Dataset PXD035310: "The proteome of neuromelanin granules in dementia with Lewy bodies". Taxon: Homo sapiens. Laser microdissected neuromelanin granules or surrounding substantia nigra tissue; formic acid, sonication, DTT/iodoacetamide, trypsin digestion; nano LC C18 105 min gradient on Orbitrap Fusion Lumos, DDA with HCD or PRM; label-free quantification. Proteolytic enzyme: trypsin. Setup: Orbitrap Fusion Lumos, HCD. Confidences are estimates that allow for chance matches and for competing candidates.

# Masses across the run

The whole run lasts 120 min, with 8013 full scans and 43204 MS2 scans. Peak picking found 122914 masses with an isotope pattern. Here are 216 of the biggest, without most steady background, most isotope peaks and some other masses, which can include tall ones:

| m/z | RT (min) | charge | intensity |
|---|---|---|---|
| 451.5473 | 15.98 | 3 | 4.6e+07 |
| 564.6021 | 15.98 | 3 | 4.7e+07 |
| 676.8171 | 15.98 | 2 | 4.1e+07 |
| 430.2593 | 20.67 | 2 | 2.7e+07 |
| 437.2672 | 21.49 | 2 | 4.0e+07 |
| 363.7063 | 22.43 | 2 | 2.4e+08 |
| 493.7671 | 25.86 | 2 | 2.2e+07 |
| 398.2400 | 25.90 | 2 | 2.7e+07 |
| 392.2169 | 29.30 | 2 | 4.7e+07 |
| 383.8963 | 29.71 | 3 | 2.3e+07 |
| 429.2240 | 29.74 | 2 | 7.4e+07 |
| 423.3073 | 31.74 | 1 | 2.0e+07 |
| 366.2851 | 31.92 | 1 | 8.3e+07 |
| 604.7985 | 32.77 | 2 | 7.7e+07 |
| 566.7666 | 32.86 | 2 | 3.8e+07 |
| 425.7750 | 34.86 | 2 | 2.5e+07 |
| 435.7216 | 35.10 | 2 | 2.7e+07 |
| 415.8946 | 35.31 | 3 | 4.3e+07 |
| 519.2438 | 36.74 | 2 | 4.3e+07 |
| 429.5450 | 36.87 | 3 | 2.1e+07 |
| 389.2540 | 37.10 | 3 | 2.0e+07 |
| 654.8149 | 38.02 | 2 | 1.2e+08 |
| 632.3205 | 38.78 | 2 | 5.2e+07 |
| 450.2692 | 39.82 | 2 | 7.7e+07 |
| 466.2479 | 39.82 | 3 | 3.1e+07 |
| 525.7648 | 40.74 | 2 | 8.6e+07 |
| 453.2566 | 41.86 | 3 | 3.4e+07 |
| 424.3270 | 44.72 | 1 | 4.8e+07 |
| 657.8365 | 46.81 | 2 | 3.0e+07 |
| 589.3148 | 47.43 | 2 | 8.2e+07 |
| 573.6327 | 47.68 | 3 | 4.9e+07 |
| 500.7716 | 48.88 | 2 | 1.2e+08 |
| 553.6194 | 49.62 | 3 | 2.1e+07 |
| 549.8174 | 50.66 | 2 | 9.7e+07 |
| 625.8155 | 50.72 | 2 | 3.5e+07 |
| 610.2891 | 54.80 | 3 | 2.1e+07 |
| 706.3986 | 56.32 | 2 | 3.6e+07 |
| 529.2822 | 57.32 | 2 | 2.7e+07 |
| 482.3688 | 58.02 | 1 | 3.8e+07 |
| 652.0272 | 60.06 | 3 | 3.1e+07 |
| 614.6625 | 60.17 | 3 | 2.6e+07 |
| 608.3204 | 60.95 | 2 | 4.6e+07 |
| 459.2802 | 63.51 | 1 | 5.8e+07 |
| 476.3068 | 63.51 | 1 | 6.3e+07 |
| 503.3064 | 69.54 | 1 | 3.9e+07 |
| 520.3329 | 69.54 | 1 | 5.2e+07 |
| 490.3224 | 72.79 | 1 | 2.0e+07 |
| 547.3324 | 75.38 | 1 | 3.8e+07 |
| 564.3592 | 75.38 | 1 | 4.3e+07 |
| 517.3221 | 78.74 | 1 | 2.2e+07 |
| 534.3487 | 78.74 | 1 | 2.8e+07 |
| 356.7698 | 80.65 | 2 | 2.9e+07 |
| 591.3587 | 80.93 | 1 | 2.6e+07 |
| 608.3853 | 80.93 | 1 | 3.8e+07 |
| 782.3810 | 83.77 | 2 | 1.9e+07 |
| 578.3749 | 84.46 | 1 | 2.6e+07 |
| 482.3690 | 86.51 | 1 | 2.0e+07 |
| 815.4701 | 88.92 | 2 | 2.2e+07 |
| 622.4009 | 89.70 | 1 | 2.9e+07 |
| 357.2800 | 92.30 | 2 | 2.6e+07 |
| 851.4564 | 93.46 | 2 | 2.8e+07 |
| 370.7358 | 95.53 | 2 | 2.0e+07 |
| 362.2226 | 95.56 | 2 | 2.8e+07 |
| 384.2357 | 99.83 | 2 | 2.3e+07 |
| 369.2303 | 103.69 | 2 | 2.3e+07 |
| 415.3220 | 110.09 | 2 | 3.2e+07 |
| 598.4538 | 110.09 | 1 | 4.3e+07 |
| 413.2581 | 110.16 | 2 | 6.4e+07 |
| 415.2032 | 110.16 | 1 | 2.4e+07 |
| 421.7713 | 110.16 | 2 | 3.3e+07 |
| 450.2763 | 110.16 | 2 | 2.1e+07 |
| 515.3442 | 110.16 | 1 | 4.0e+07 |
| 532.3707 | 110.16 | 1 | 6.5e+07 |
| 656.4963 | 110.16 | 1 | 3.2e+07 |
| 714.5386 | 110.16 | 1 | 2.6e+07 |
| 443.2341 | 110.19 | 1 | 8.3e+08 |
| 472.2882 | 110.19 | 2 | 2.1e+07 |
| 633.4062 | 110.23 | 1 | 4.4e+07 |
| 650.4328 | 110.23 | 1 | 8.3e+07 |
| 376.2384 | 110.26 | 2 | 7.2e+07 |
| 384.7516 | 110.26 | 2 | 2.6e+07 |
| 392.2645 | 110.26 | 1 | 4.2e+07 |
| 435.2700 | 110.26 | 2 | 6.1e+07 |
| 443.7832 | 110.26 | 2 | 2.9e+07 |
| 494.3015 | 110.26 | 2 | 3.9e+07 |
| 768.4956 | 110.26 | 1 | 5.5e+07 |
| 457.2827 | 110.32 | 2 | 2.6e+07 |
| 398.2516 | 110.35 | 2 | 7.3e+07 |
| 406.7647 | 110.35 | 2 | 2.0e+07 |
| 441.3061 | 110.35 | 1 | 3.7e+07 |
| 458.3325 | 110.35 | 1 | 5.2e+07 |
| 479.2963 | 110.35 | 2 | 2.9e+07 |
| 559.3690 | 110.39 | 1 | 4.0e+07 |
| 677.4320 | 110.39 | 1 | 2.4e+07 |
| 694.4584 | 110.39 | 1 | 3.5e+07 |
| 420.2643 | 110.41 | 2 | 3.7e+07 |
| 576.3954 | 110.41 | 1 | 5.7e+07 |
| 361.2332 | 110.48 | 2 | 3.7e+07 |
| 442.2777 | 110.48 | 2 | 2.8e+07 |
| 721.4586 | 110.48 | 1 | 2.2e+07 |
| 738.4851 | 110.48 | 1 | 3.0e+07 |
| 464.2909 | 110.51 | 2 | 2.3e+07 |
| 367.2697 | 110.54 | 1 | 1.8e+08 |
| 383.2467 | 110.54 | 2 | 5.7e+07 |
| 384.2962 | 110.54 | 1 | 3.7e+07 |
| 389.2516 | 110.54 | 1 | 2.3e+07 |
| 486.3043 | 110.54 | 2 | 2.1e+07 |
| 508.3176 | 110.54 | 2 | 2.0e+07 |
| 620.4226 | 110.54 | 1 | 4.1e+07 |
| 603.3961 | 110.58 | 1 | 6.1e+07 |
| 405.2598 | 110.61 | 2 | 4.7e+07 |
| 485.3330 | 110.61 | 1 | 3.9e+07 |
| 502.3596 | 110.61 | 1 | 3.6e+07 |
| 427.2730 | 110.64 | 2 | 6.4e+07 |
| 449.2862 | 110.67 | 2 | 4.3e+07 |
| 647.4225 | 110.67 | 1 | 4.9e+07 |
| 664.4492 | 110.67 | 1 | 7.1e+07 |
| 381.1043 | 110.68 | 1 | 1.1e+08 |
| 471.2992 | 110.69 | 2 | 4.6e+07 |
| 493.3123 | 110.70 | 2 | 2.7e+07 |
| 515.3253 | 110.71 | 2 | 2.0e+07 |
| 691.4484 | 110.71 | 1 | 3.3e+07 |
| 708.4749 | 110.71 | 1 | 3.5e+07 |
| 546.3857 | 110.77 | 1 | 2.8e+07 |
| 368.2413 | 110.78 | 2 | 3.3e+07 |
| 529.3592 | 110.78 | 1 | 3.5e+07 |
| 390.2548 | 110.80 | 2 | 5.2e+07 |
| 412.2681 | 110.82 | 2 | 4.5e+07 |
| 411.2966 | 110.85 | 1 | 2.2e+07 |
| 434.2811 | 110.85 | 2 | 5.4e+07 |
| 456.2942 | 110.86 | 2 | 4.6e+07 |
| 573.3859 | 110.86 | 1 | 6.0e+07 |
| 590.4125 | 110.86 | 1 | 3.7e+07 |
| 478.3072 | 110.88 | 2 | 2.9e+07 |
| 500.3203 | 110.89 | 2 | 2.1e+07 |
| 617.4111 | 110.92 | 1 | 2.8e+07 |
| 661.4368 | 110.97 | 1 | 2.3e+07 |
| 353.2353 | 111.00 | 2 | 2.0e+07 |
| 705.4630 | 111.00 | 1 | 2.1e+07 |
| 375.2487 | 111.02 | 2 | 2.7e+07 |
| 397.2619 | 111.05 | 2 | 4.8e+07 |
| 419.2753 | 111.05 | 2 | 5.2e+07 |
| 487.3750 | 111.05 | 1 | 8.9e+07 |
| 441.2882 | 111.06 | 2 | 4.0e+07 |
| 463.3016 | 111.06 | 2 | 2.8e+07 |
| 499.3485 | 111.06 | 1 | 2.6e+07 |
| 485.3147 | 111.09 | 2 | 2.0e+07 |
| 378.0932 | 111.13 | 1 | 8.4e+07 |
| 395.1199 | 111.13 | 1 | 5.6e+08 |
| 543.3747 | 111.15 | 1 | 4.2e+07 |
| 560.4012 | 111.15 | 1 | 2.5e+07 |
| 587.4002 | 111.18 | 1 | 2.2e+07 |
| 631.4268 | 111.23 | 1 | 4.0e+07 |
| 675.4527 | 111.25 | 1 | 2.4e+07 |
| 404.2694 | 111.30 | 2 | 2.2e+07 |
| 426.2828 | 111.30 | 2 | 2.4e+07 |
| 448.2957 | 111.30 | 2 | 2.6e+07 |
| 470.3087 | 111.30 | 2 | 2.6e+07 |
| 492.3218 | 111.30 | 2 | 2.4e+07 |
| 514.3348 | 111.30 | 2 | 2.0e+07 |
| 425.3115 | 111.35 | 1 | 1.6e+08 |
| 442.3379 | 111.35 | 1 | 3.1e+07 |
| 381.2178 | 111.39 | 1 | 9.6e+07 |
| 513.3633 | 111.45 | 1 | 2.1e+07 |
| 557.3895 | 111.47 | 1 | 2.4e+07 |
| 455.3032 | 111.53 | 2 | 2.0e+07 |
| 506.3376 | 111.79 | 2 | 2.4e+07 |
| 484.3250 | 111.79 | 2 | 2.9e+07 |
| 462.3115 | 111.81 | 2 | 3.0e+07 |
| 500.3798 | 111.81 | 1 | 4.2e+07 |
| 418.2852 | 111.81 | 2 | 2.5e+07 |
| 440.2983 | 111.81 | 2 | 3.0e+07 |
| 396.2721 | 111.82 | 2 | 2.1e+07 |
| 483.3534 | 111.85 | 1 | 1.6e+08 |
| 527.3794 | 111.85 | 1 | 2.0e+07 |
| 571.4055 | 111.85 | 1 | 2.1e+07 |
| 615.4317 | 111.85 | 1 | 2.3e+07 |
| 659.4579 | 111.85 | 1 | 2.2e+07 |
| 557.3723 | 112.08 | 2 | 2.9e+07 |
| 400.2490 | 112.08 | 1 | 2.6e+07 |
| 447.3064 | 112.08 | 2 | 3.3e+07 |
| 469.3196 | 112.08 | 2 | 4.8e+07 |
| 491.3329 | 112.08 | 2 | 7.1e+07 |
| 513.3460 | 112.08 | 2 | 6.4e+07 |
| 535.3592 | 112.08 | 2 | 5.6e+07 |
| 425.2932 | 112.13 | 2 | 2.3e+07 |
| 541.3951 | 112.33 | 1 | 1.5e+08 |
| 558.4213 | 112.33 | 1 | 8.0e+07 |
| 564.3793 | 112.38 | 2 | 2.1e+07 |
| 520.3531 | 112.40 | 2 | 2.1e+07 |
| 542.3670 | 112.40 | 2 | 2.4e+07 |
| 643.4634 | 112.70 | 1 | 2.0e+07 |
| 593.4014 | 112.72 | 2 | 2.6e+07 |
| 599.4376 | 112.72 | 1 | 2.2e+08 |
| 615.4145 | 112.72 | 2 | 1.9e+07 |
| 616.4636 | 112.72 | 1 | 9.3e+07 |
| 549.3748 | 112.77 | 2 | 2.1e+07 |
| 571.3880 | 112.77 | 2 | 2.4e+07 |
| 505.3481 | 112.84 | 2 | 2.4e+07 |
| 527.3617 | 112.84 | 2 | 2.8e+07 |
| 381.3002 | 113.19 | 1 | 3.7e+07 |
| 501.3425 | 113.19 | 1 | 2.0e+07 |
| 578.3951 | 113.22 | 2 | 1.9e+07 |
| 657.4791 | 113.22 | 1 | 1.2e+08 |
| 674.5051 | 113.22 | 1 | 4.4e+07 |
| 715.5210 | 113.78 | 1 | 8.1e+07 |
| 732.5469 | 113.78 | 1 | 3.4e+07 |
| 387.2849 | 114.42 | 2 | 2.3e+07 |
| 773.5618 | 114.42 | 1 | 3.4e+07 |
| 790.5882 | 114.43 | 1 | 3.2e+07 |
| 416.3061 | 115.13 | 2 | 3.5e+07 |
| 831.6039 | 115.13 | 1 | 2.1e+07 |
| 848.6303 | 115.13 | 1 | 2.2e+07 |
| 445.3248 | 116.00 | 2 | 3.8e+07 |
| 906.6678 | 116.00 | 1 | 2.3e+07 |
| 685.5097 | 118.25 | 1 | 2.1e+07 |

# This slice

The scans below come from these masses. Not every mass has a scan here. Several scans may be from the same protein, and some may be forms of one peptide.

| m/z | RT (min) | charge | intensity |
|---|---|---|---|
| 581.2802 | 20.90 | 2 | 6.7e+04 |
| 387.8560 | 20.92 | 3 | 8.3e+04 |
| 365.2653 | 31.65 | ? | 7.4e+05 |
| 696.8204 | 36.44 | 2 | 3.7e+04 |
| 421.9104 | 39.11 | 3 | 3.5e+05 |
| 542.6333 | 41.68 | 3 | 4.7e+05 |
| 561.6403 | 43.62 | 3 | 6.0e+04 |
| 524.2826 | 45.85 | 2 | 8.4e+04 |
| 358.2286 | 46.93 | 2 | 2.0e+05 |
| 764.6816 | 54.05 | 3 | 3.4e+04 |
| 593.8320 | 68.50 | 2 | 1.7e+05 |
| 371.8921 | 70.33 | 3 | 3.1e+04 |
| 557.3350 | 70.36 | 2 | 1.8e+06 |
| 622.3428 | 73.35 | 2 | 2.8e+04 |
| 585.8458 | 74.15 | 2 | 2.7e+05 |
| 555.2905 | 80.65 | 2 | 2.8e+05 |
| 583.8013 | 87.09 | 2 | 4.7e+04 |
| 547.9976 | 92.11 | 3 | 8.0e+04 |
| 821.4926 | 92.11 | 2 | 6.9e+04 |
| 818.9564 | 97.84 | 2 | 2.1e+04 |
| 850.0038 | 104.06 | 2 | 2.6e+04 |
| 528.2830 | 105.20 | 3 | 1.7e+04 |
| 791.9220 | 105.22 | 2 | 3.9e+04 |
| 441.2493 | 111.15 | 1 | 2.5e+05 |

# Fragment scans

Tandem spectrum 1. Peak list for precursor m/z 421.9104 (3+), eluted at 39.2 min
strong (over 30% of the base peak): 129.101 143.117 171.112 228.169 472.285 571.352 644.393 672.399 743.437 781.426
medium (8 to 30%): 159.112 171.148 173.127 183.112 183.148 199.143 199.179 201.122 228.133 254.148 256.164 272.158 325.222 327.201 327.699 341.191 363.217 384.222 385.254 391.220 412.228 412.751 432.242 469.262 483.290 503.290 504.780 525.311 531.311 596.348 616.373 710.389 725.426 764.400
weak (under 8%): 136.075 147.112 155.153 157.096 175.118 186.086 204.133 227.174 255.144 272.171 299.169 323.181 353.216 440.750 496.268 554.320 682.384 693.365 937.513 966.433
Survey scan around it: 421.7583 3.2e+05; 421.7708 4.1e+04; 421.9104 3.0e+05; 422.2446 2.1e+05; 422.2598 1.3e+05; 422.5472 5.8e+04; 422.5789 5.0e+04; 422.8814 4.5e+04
Interpretation: unidentified

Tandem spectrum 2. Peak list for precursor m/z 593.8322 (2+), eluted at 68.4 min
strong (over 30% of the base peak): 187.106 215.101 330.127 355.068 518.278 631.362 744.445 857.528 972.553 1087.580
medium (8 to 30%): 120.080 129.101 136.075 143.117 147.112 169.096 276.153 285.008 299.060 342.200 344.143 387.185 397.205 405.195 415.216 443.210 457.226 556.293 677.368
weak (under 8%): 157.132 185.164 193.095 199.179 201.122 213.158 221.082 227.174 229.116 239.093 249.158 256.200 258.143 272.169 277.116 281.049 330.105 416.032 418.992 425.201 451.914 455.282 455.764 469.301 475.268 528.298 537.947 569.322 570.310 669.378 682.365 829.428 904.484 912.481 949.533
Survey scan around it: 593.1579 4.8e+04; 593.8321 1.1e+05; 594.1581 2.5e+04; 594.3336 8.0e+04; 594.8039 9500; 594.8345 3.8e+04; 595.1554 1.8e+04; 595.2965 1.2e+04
Interpretation: VDDLLIIEEK
Reliability: 0.99
Labelled peaks:
y1-H2O	129.101
y1	147.112
a2	187.106
int. LL-CO	199.179
int. DL-CO	201.122
b2	215.101
int. LL	227.174
int. DL	229.116
y2-H2O	258.143
y2	276.153
b3	330.127
int. DLL	342.200
int. DDL	344.143
y3-H2O	387.185
y3	405.195
a4	415.216
b4-H2O	425.201
b4	443.210
int. DLLI	455.282
int. DDLL	457.226
int. LIIE	469.301
y4	518.278
a5	528.298
b5	556.293
y5	631.362
b6	669.378
y6	744.445
y7	857.528
y8	972.553
y9	1087.580

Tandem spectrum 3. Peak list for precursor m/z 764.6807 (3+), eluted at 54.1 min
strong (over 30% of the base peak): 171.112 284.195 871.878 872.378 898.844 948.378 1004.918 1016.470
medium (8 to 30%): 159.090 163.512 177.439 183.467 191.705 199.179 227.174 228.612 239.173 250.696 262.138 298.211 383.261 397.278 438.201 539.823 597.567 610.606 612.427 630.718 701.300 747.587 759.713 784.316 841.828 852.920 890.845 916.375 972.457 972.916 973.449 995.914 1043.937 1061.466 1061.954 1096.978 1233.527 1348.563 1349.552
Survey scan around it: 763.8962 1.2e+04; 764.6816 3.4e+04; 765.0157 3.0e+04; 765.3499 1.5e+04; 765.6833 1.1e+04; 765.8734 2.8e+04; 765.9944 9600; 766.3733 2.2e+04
Interpretation: VAILVDDM(ox)ADTC(cam)GTIC(cam)HAADK
Reliability: 0.99
Labelled peaks:
b2	171.112
int. IL-CO	199.179
int. IL	227.174
y2	262.138
b3	284.195
int. AIL	298.211
b4	397.278
y6	701.300
y16++	898.844
y17-CH4SO++	916.375
y17++	948.378
y9	972.457
y18-CH4SO++	972.916
y18-H2O++	995.914
y18++	1004.918
y19++	1061.466
y20++	1096.978
y11	1233.527
y12	1348.563

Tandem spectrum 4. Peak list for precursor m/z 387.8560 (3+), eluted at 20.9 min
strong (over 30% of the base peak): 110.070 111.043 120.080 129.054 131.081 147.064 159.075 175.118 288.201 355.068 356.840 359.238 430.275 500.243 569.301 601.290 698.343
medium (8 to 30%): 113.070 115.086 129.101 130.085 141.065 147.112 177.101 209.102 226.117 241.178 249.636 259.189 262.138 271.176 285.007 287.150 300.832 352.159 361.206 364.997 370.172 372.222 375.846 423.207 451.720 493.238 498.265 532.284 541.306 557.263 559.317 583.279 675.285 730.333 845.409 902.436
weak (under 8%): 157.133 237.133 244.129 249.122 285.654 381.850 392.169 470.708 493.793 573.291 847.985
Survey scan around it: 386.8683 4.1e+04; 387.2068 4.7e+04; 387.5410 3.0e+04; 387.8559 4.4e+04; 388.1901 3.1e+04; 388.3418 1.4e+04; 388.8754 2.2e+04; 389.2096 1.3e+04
Interpretation: GTTGFEAHVDK
Reliability: 0.99
Labelled peaks:
imm H	110.070
imm F	120.080
y1-H2O	129.101
y1-NH3	130.085
a2	131.081
b2-H2O	141.065
y1	147.112
b2	159.075
y2-H2O	244.129
y4++	249.636
y2	262.138
int. HVD	352.159
y3	361.206
p-H2O+++	381.850
b8-H2O++	392.169
y7++	423.207
y8++	451.720
y9-H2O++	493.238
y4	498.265
y5	569.301
y6	698.343
y7	845.409
y8	902.436
Apparently also in the isolation window: LRDDTEAAIR, charge 3, m/z 387.21; its peaks: y1 175.118, y2 288.201, y3 359.238, y4 430.275, b4 500.243, y5 559.317, b5 601.290, b6 730.333

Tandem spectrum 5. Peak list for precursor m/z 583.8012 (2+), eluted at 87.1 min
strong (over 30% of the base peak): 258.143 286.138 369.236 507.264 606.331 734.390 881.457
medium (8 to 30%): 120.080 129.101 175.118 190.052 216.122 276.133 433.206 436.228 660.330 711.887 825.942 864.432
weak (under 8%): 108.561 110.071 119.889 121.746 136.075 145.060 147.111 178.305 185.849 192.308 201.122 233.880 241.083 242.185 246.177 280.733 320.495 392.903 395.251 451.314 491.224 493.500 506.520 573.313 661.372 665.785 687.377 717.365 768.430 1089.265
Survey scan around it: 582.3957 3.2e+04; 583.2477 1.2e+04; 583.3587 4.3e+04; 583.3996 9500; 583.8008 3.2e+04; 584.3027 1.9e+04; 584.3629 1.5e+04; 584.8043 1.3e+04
Interpretation: (cam)-DLFQVAFNR
Reliability: 0.60
Competing matches: D(cam)LFQVAFNR, probability 0.10; another sequence or form, probability 0.30
These differ only in where the modification sits.
Labelled peaks under the best match:
imm F	120.080
a1	145.060
y1	175.118
a2	258.143
int. FQ	276.133
b2	286.138
b3	433.206
y3	436.228
y4	507.264
y5	606.331
b5	660.330
y6-NH3	717.365
y6	734.390
y7-NH3	864.432
y7	881.457

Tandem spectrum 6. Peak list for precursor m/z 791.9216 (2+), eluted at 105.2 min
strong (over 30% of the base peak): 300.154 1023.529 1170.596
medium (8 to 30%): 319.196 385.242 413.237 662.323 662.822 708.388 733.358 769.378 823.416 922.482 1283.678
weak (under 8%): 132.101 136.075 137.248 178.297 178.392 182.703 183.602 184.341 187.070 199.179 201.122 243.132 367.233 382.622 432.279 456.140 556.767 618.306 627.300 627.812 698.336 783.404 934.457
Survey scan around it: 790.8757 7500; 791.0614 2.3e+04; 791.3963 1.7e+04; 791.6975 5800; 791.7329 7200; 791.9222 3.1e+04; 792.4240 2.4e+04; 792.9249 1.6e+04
Interpretation: ADLIFTVDFEIATK
Reliability: 0.99
Labelled peaks:
b2	187.070
int. TV	201.122
int. EI	243.132
b3	300.154
y3	319.196
a4	385.242
b4	413.237
y4	432.279
y6	708.388
p-NH3++	783.404
y7	823.416
y8	922.482
y9	1023.529
y10	1170.596
y11	1283.678

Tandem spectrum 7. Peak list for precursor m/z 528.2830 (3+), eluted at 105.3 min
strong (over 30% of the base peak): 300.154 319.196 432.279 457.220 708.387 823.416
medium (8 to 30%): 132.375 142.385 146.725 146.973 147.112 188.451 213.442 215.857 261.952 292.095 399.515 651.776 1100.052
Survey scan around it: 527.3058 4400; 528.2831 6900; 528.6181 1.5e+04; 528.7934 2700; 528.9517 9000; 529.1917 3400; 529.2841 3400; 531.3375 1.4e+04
Same neutral mass as scan 6, in a different charge state and at about the same time. Recurring here: scan 6's b3, y3, y4, y6 and y7.
Interpretation: ADLIFTVDFEIATK
Reliability: 0.90
Labelled peaks:
y1	147.112
b3	300.154
y3	319.196
y4	432.279
y6	708.387
y7	823.416

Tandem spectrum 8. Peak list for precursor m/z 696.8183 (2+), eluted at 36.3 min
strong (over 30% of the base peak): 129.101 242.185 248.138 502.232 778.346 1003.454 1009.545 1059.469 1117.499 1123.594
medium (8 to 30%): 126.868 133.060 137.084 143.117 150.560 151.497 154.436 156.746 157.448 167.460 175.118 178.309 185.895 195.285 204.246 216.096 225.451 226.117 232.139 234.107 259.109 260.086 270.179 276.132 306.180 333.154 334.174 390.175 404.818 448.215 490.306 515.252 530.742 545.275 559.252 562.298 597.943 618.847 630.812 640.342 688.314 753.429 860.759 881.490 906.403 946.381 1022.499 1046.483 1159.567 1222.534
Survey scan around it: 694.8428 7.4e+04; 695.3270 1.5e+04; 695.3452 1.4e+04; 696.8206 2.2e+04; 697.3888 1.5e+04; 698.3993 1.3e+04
Interpretation: (cam)-AFGGPGAGC(cam)ISEGR
Reliability: 0.65
Competing matches: another sequence or form, probability 0.35
Labelled peaks:
y1	175.118
int. PGA	226.117
y2	232.139
a2	248.138
b2	276.132
b3	333.154
b4	390.175
y4	448.215
y10++	502.232
y11++	530.742
y12++	559.252
y7	778.346
y9	906.403
y10	1003.454
y12	1117.499

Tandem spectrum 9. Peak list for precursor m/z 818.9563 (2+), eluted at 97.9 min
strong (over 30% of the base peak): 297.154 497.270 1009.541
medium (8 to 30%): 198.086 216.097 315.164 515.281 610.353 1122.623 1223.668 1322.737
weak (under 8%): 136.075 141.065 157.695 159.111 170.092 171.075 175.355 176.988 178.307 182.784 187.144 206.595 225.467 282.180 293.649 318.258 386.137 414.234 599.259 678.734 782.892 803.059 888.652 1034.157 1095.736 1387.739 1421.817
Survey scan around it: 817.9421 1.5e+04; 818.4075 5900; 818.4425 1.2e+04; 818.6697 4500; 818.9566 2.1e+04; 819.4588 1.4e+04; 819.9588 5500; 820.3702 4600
Interpretation: (cam)-ASVVTLPVYLNFTR
Reliability: 0.35
Competing matches: another sequence or form, probability 0.65
Labelled peaks:
imm Y	136.075
b2-H2O	198.086
b2	216.097
b3-H2O	297.154
b3	315.164
b4	414.234
b5-H2O	497.270
b5	515.281
b6-H2O	610.353
y8	1009.541
y9	1122.623
y10	1223.668
y11	1322.737
y12	1421.817

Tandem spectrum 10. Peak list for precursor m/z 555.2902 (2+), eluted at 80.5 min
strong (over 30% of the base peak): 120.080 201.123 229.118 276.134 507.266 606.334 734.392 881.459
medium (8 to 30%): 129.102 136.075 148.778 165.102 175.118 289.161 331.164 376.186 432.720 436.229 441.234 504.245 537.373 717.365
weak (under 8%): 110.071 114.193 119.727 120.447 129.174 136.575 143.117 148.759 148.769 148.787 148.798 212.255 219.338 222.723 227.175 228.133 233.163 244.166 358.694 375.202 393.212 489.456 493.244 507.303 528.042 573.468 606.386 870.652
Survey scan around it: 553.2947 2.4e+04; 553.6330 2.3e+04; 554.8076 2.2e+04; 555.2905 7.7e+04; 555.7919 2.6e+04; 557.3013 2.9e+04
Interpretation: DLFQVAFNR
Reliability: 0.99
Labelled peaks:
imm F	120.080
y1	175.118
a2	201.123
int. QV	228.133
b2	229.118
int. FQ	276.134
y2	289.161
int. FQV	375.202
b3	376.186
y7-NH3++	432.720
y3	436.229
y7++	441.234
b4	504.245
y4	507.266
y5	606.334
y6-NH3	717.365
y6	734.392
y7	881.459

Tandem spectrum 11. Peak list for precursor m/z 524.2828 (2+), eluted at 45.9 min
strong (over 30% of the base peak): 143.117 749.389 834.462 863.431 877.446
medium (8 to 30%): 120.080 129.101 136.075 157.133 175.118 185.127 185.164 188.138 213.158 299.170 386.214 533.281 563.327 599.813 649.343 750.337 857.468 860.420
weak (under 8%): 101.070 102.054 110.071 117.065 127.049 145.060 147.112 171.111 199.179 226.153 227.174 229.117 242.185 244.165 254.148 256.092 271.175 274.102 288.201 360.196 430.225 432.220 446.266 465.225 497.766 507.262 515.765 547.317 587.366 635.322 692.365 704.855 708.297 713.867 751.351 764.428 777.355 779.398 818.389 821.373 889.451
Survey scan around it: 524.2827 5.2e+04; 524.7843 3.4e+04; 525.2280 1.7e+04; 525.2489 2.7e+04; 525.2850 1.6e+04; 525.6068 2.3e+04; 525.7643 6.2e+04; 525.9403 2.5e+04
Interpretation: (cam)-LQGEFQLR
Reliability: 0.85
Competing matches: another sequence or form, probability 0.15
Labelled peaks:
imm Q	101.070
imm E	102.054
imm F	120.080
a1	143.117
b1	171.111
y1	175.118
a2	271.175
y2	288.201
b2	299.170
y7-H2O++	430.225
p-NH3++	515.765
y4	563.327
y5	692.365
y6	749.389
y7-NH3	860.420
y7	877.446

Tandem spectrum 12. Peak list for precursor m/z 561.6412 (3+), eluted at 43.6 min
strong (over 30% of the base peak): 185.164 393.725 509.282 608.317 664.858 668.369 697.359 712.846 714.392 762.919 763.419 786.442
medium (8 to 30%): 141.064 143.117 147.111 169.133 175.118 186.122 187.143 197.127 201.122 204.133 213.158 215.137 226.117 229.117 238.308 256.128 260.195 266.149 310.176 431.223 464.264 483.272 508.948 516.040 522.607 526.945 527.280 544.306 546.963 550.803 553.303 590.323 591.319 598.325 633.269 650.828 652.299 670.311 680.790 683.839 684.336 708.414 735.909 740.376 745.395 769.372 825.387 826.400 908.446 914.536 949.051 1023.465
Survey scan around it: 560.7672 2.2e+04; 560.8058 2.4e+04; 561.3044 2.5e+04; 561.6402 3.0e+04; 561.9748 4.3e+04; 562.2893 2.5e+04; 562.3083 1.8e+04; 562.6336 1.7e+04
Interpretation: (cam)-TPVIDADKPVSSQLR
Reliability: 0.55
Competing matches: another sequence or form, probability 0.45
Labelled peaks:
y1	175.118
b2	256.128
y7++	393.725
y14+++	508.948
y14+++ M+1	509.282
y10++	550.803
y5	590.323
y11++	608.317
y12++	664.858
y13++	714.392
y14++	762.919
y14++ M+1	763.419
b7	769.372
y7	786.442
y8	914.536

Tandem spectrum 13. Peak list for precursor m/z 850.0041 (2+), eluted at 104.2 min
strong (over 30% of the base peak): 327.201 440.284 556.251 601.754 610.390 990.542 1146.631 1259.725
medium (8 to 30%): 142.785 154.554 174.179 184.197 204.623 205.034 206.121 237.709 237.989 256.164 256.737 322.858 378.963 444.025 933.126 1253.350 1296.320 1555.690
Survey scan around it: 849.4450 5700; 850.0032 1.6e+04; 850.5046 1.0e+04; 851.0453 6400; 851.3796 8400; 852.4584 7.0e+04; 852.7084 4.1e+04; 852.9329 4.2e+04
Interpretation: (cam)-VVALIGVATAADTLVTK
Reliability: 0.40
Competing matches: another sequence or form, probability 0.60
Labelled peaks:
b2	256.164
b3	327.201
b4	440.284
b6	610.390
y10	990.542
y12	1146.631
y13	1259.725

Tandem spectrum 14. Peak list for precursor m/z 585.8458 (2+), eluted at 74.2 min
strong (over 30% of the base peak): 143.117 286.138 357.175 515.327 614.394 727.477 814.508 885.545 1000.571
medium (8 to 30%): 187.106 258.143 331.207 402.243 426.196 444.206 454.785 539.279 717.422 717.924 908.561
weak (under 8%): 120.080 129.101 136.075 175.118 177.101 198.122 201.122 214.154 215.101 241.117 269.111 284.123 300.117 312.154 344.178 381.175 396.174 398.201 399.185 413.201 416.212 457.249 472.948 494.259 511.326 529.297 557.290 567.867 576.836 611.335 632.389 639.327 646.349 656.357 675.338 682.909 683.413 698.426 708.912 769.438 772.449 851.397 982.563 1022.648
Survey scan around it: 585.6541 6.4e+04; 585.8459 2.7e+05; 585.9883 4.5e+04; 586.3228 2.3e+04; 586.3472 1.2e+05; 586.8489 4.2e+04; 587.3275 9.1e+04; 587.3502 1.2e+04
Interpretation: (cam)-LDASLVIAGVR
Reliability: 0.70
Competing matches: another sequence or form, probability 0.30
Labelled peaks:
a1	143.117
y1	175.118
int. SL	201.122
a2	258.143
b2	286.138
y3	331.207
b3	357.175
y4	402.243
a4	416.212
b4-H2O	426.196
b4	444.206
y5	515.327
a5	529.297
b5-H2O	539.279
b5	557.290
p-H2O++	576.836
y6	614.394
b6	656.357
y7	727.477
b7	769.438
y8	814.508
y9	885.545
y10-H2O	982.563
y10	1000.571

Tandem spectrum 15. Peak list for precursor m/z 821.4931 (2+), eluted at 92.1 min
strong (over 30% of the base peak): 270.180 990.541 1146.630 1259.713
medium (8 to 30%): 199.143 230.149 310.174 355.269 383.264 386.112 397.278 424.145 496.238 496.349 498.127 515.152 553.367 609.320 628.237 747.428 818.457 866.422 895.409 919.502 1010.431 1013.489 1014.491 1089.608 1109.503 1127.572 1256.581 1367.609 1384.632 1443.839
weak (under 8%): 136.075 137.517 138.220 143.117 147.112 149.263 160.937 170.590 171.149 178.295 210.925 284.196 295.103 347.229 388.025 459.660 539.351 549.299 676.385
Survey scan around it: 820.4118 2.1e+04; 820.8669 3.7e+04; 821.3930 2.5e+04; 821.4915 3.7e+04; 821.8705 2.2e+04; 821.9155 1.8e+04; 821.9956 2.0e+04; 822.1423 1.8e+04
Interpretation: VVALIGVATAADTLVTK
Reliability: 0.99
Labelled peaks:
y1	147.112
a2	171.149
b2	199.143
y2-H2O	230.149
b3	270.180
int. VAL	284.196
y3	347.229
a4	355.269
b4	383.264
int. VALI	397.278
b5	496.349
b6	553.367
y6	676.385
y7	747.428
y8	818.457
y9	919.502
y10	990.541
y11	1089.608
y12	1146.630
y13	1259.713
y15	1443.839

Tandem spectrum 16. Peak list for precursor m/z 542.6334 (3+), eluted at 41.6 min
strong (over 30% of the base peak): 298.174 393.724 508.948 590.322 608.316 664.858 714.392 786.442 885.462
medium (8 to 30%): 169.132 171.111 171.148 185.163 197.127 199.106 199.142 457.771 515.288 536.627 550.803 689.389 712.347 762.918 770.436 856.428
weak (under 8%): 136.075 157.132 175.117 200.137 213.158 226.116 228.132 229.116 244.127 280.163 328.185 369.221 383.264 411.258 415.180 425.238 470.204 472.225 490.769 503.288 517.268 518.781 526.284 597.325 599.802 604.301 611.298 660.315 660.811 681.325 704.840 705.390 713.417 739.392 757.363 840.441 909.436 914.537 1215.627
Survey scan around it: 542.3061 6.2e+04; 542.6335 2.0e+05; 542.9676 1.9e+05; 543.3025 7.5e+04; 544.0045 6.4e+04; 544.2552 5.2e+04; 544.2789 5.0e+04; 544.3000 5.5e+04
Interpretation: TPVIDADKPVSSQLR
Reliability: 0.99
Labelled peaks:
int. PV-CO	169.132
a2	171.111
y1	175.117
int. VI-CO	185.163
int. PV	197.127
b2	199.106
int. VI	213.158
int. ID	229.116
int. DK	244.127
b3-H2O	280.163
b3	298.174
int. VID	328.185
a4	383.264
y7++	393.724
b4	411.258
int. IDAD	415.180
int. PVID	425.238
y8++	457.771
y4	503.288
y14+++	508.948
y9++	515.288
b10++	518.781
b5	526.284
p-H2O+++	536.627
y10++	550.803
y5	590.322
b6	597.325
y11-NH3++	599.802
y11++	608.316
int. PVIDAD	611.298
y12++	664.858
y6	689.389
y13-H2O++	705.390
b7	712.347
y13++	714.392
y14++	762.918
y7	786.442
b8	840.441
y8	914.537
y11	1215.627

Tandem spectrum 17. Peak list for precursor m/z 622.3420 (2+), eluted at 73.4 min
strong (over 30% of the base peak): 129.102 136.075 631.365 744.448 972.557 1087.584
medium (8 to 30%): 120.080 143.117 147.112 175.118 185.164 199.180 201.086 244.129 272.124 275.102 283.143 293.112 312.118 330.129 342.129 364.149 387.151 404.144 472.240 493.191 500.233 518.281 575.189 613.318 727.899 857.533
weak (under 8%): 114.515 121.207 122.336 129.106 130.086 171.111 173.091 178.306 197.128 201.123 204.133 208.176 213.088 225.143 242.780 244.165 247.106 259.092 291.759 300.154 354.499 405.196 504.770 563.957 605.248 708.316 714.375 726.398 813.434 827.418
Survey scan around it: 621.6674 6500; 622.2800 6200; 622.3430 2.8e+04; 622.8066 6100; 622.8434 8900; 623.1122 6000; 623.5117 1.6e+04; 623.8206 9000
Relative to scan 2, this peptide measures about 57.02 Da heavier. Recurring here: that scan's y1, y3, y4, y5, y6, y7, y8 and y9. Moved by the same mass: scan 2's b2 to 272.124, b3 to 387.151, b4 to 500.233, b5 to 613.318, b6 to 726.398.
Interpretation: (cam)-VDDLLIIEEK
Reliability: 0.80
Competing matches: another sequence or form, probability 0.20
Labelled peaks:
a1	129.102
y1-NH3	130.086
y1	147.112
a2	244.129
int. EE	259.092
b2	272.124
b3	387.151
y3	405.196
a4	472.240
b4	500.233
y4	518.281
b5	613.318
y5	631.365
b6	726.398
y6	744.448
y7	857.533
y8	972.557
y9	1087.584

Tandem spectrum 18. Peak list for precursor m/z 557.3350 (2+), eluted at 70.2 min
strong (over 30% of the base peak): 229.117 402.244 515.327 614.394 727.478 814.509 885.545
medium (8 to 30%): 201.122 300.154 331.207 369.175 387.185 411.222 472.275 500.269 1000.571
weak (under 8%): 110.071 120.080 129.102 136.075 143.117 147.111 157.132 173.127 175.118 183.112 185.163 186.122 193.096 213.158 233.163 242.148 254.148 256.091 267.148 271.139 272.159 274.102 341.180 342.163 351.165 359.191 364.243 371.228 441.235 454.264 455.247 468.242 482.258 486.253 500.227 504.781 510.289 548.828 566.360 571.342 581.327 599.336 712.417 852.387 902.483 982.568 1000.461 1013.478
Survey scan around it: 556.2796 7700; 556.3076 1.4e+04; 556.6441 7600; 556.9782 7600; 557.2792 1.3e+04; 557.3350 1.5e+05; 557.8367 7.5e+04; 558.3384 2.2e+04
Interpretation: LDASLVIAGVR
Reliability: 0.99
Labelled peaks:
y1	175.118
int. LV-CO	185.163
a2	201.122
int. LV	213.158
b2	229.117
int. IAG	242.148
int. DAS-H2O	256.091
a3	272.159
int. DAS	274.102
b3	300.154
y3	331.207
a4	359.191
y7++	364.243
b4-H2O	369.175
int. ASLV	371.228
b4	387.185
y4	402.244
a5	472.275
b5-H2O	482.258
b5	500.269
y5	515.327
a6	571.342
b6-H2O	581.327
b6	599.336
y6	614.394
b7	712.417
y7	727.478
y8	814.509
y9	885.545
y10-H2O	982.568
y10	1000.571

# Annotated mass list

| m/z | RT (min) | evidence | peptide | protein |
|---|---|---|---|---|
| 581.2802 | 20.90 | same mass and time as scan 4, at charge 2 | GTTGFEAHVDK | GAD2 |
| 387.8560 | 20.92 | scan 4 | GTTGFEAHVDK | GAD2 |
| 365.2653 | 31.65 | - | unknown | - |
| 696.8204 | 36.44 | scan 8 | (cam)-AFGGPGAGC(cam)ISEGR (uncertain) | FN3K, if the peptide is right |
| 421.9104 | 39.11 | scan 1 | unknown | - |
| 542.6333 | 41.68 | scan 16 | TPVIDADKPVSSQLR | DYNC1H1 |
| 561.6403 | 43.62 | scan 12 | (cam)-TPVIDADKPVSSQLR (uncertain) | DYNC1H1, if the peptide is right |
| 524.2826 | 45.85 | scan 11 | (cam)-LQGEFQLR | DYNC1H1 |
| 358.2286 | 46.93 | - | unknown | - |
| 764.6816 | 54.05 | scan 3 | VAILVDDM(ox)ADTC(cam)GTIC(cam)HAADK | PRPS1 (or a close relative) |
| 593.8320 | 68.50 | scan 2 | VDDLLIIEEK | DYNC1H1 |
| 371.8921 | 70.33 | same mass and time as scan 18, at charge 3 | LDASLVIAGVR | HAPLN2 |
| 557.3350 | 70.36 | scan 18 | LDASLVIAGVR | HAPLN2 |
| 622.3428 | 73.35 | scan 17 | (cam)-VDDLLIIEEK (uncertain) | DYNC1H1, if the peptide is right |
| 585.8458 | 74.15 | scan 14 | (cam)-LDASLVIAGVR (uncertain) | HAPLN2, if the peptide is right |
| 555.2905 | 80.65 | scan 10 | DLFQVAFNR | DYNC1H1 |
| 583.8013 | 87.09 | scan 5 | (cam)-DLFQVAFNR (uncertain) | DYNC1H1, if the peptide is right |
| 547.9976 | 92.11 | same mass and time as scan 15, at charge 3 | VVALIGVATAADTLVTK | ABHD10 |
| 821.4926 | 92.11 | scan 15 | VVALIGVATAADTLVTK | ABHD10 |
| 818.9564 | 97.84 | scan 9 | (cam)-ASVVTLPVYLNFTR (only a guess) | DYNC1H1, if the peptide is right |
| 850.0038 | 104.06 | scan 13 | (cam)-VVALIGVATAADTLVTK (only a guess) | ABHD10, if the peptide is right |
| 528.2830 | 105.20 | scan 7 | ADLIFTVDFEIATK | DYNC1H1 |
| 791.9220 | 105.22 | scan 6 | ADLIFTVDFEIATK | DYNC1H1 |
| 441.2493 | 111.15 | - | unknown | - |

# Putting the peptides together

- Scans 2, 6, 7, 10, 11 and 16: 5 peptides of Cytoplasmic dynein 1 heavy chain 1 (DYNC1H1, Q14204). These scans cover residues 122-136, 847-856, 3734-3741, 3862-3870 and 4616-4629 of its 4646 residues. Scans 5, 9, 12 and 17 may belong here too.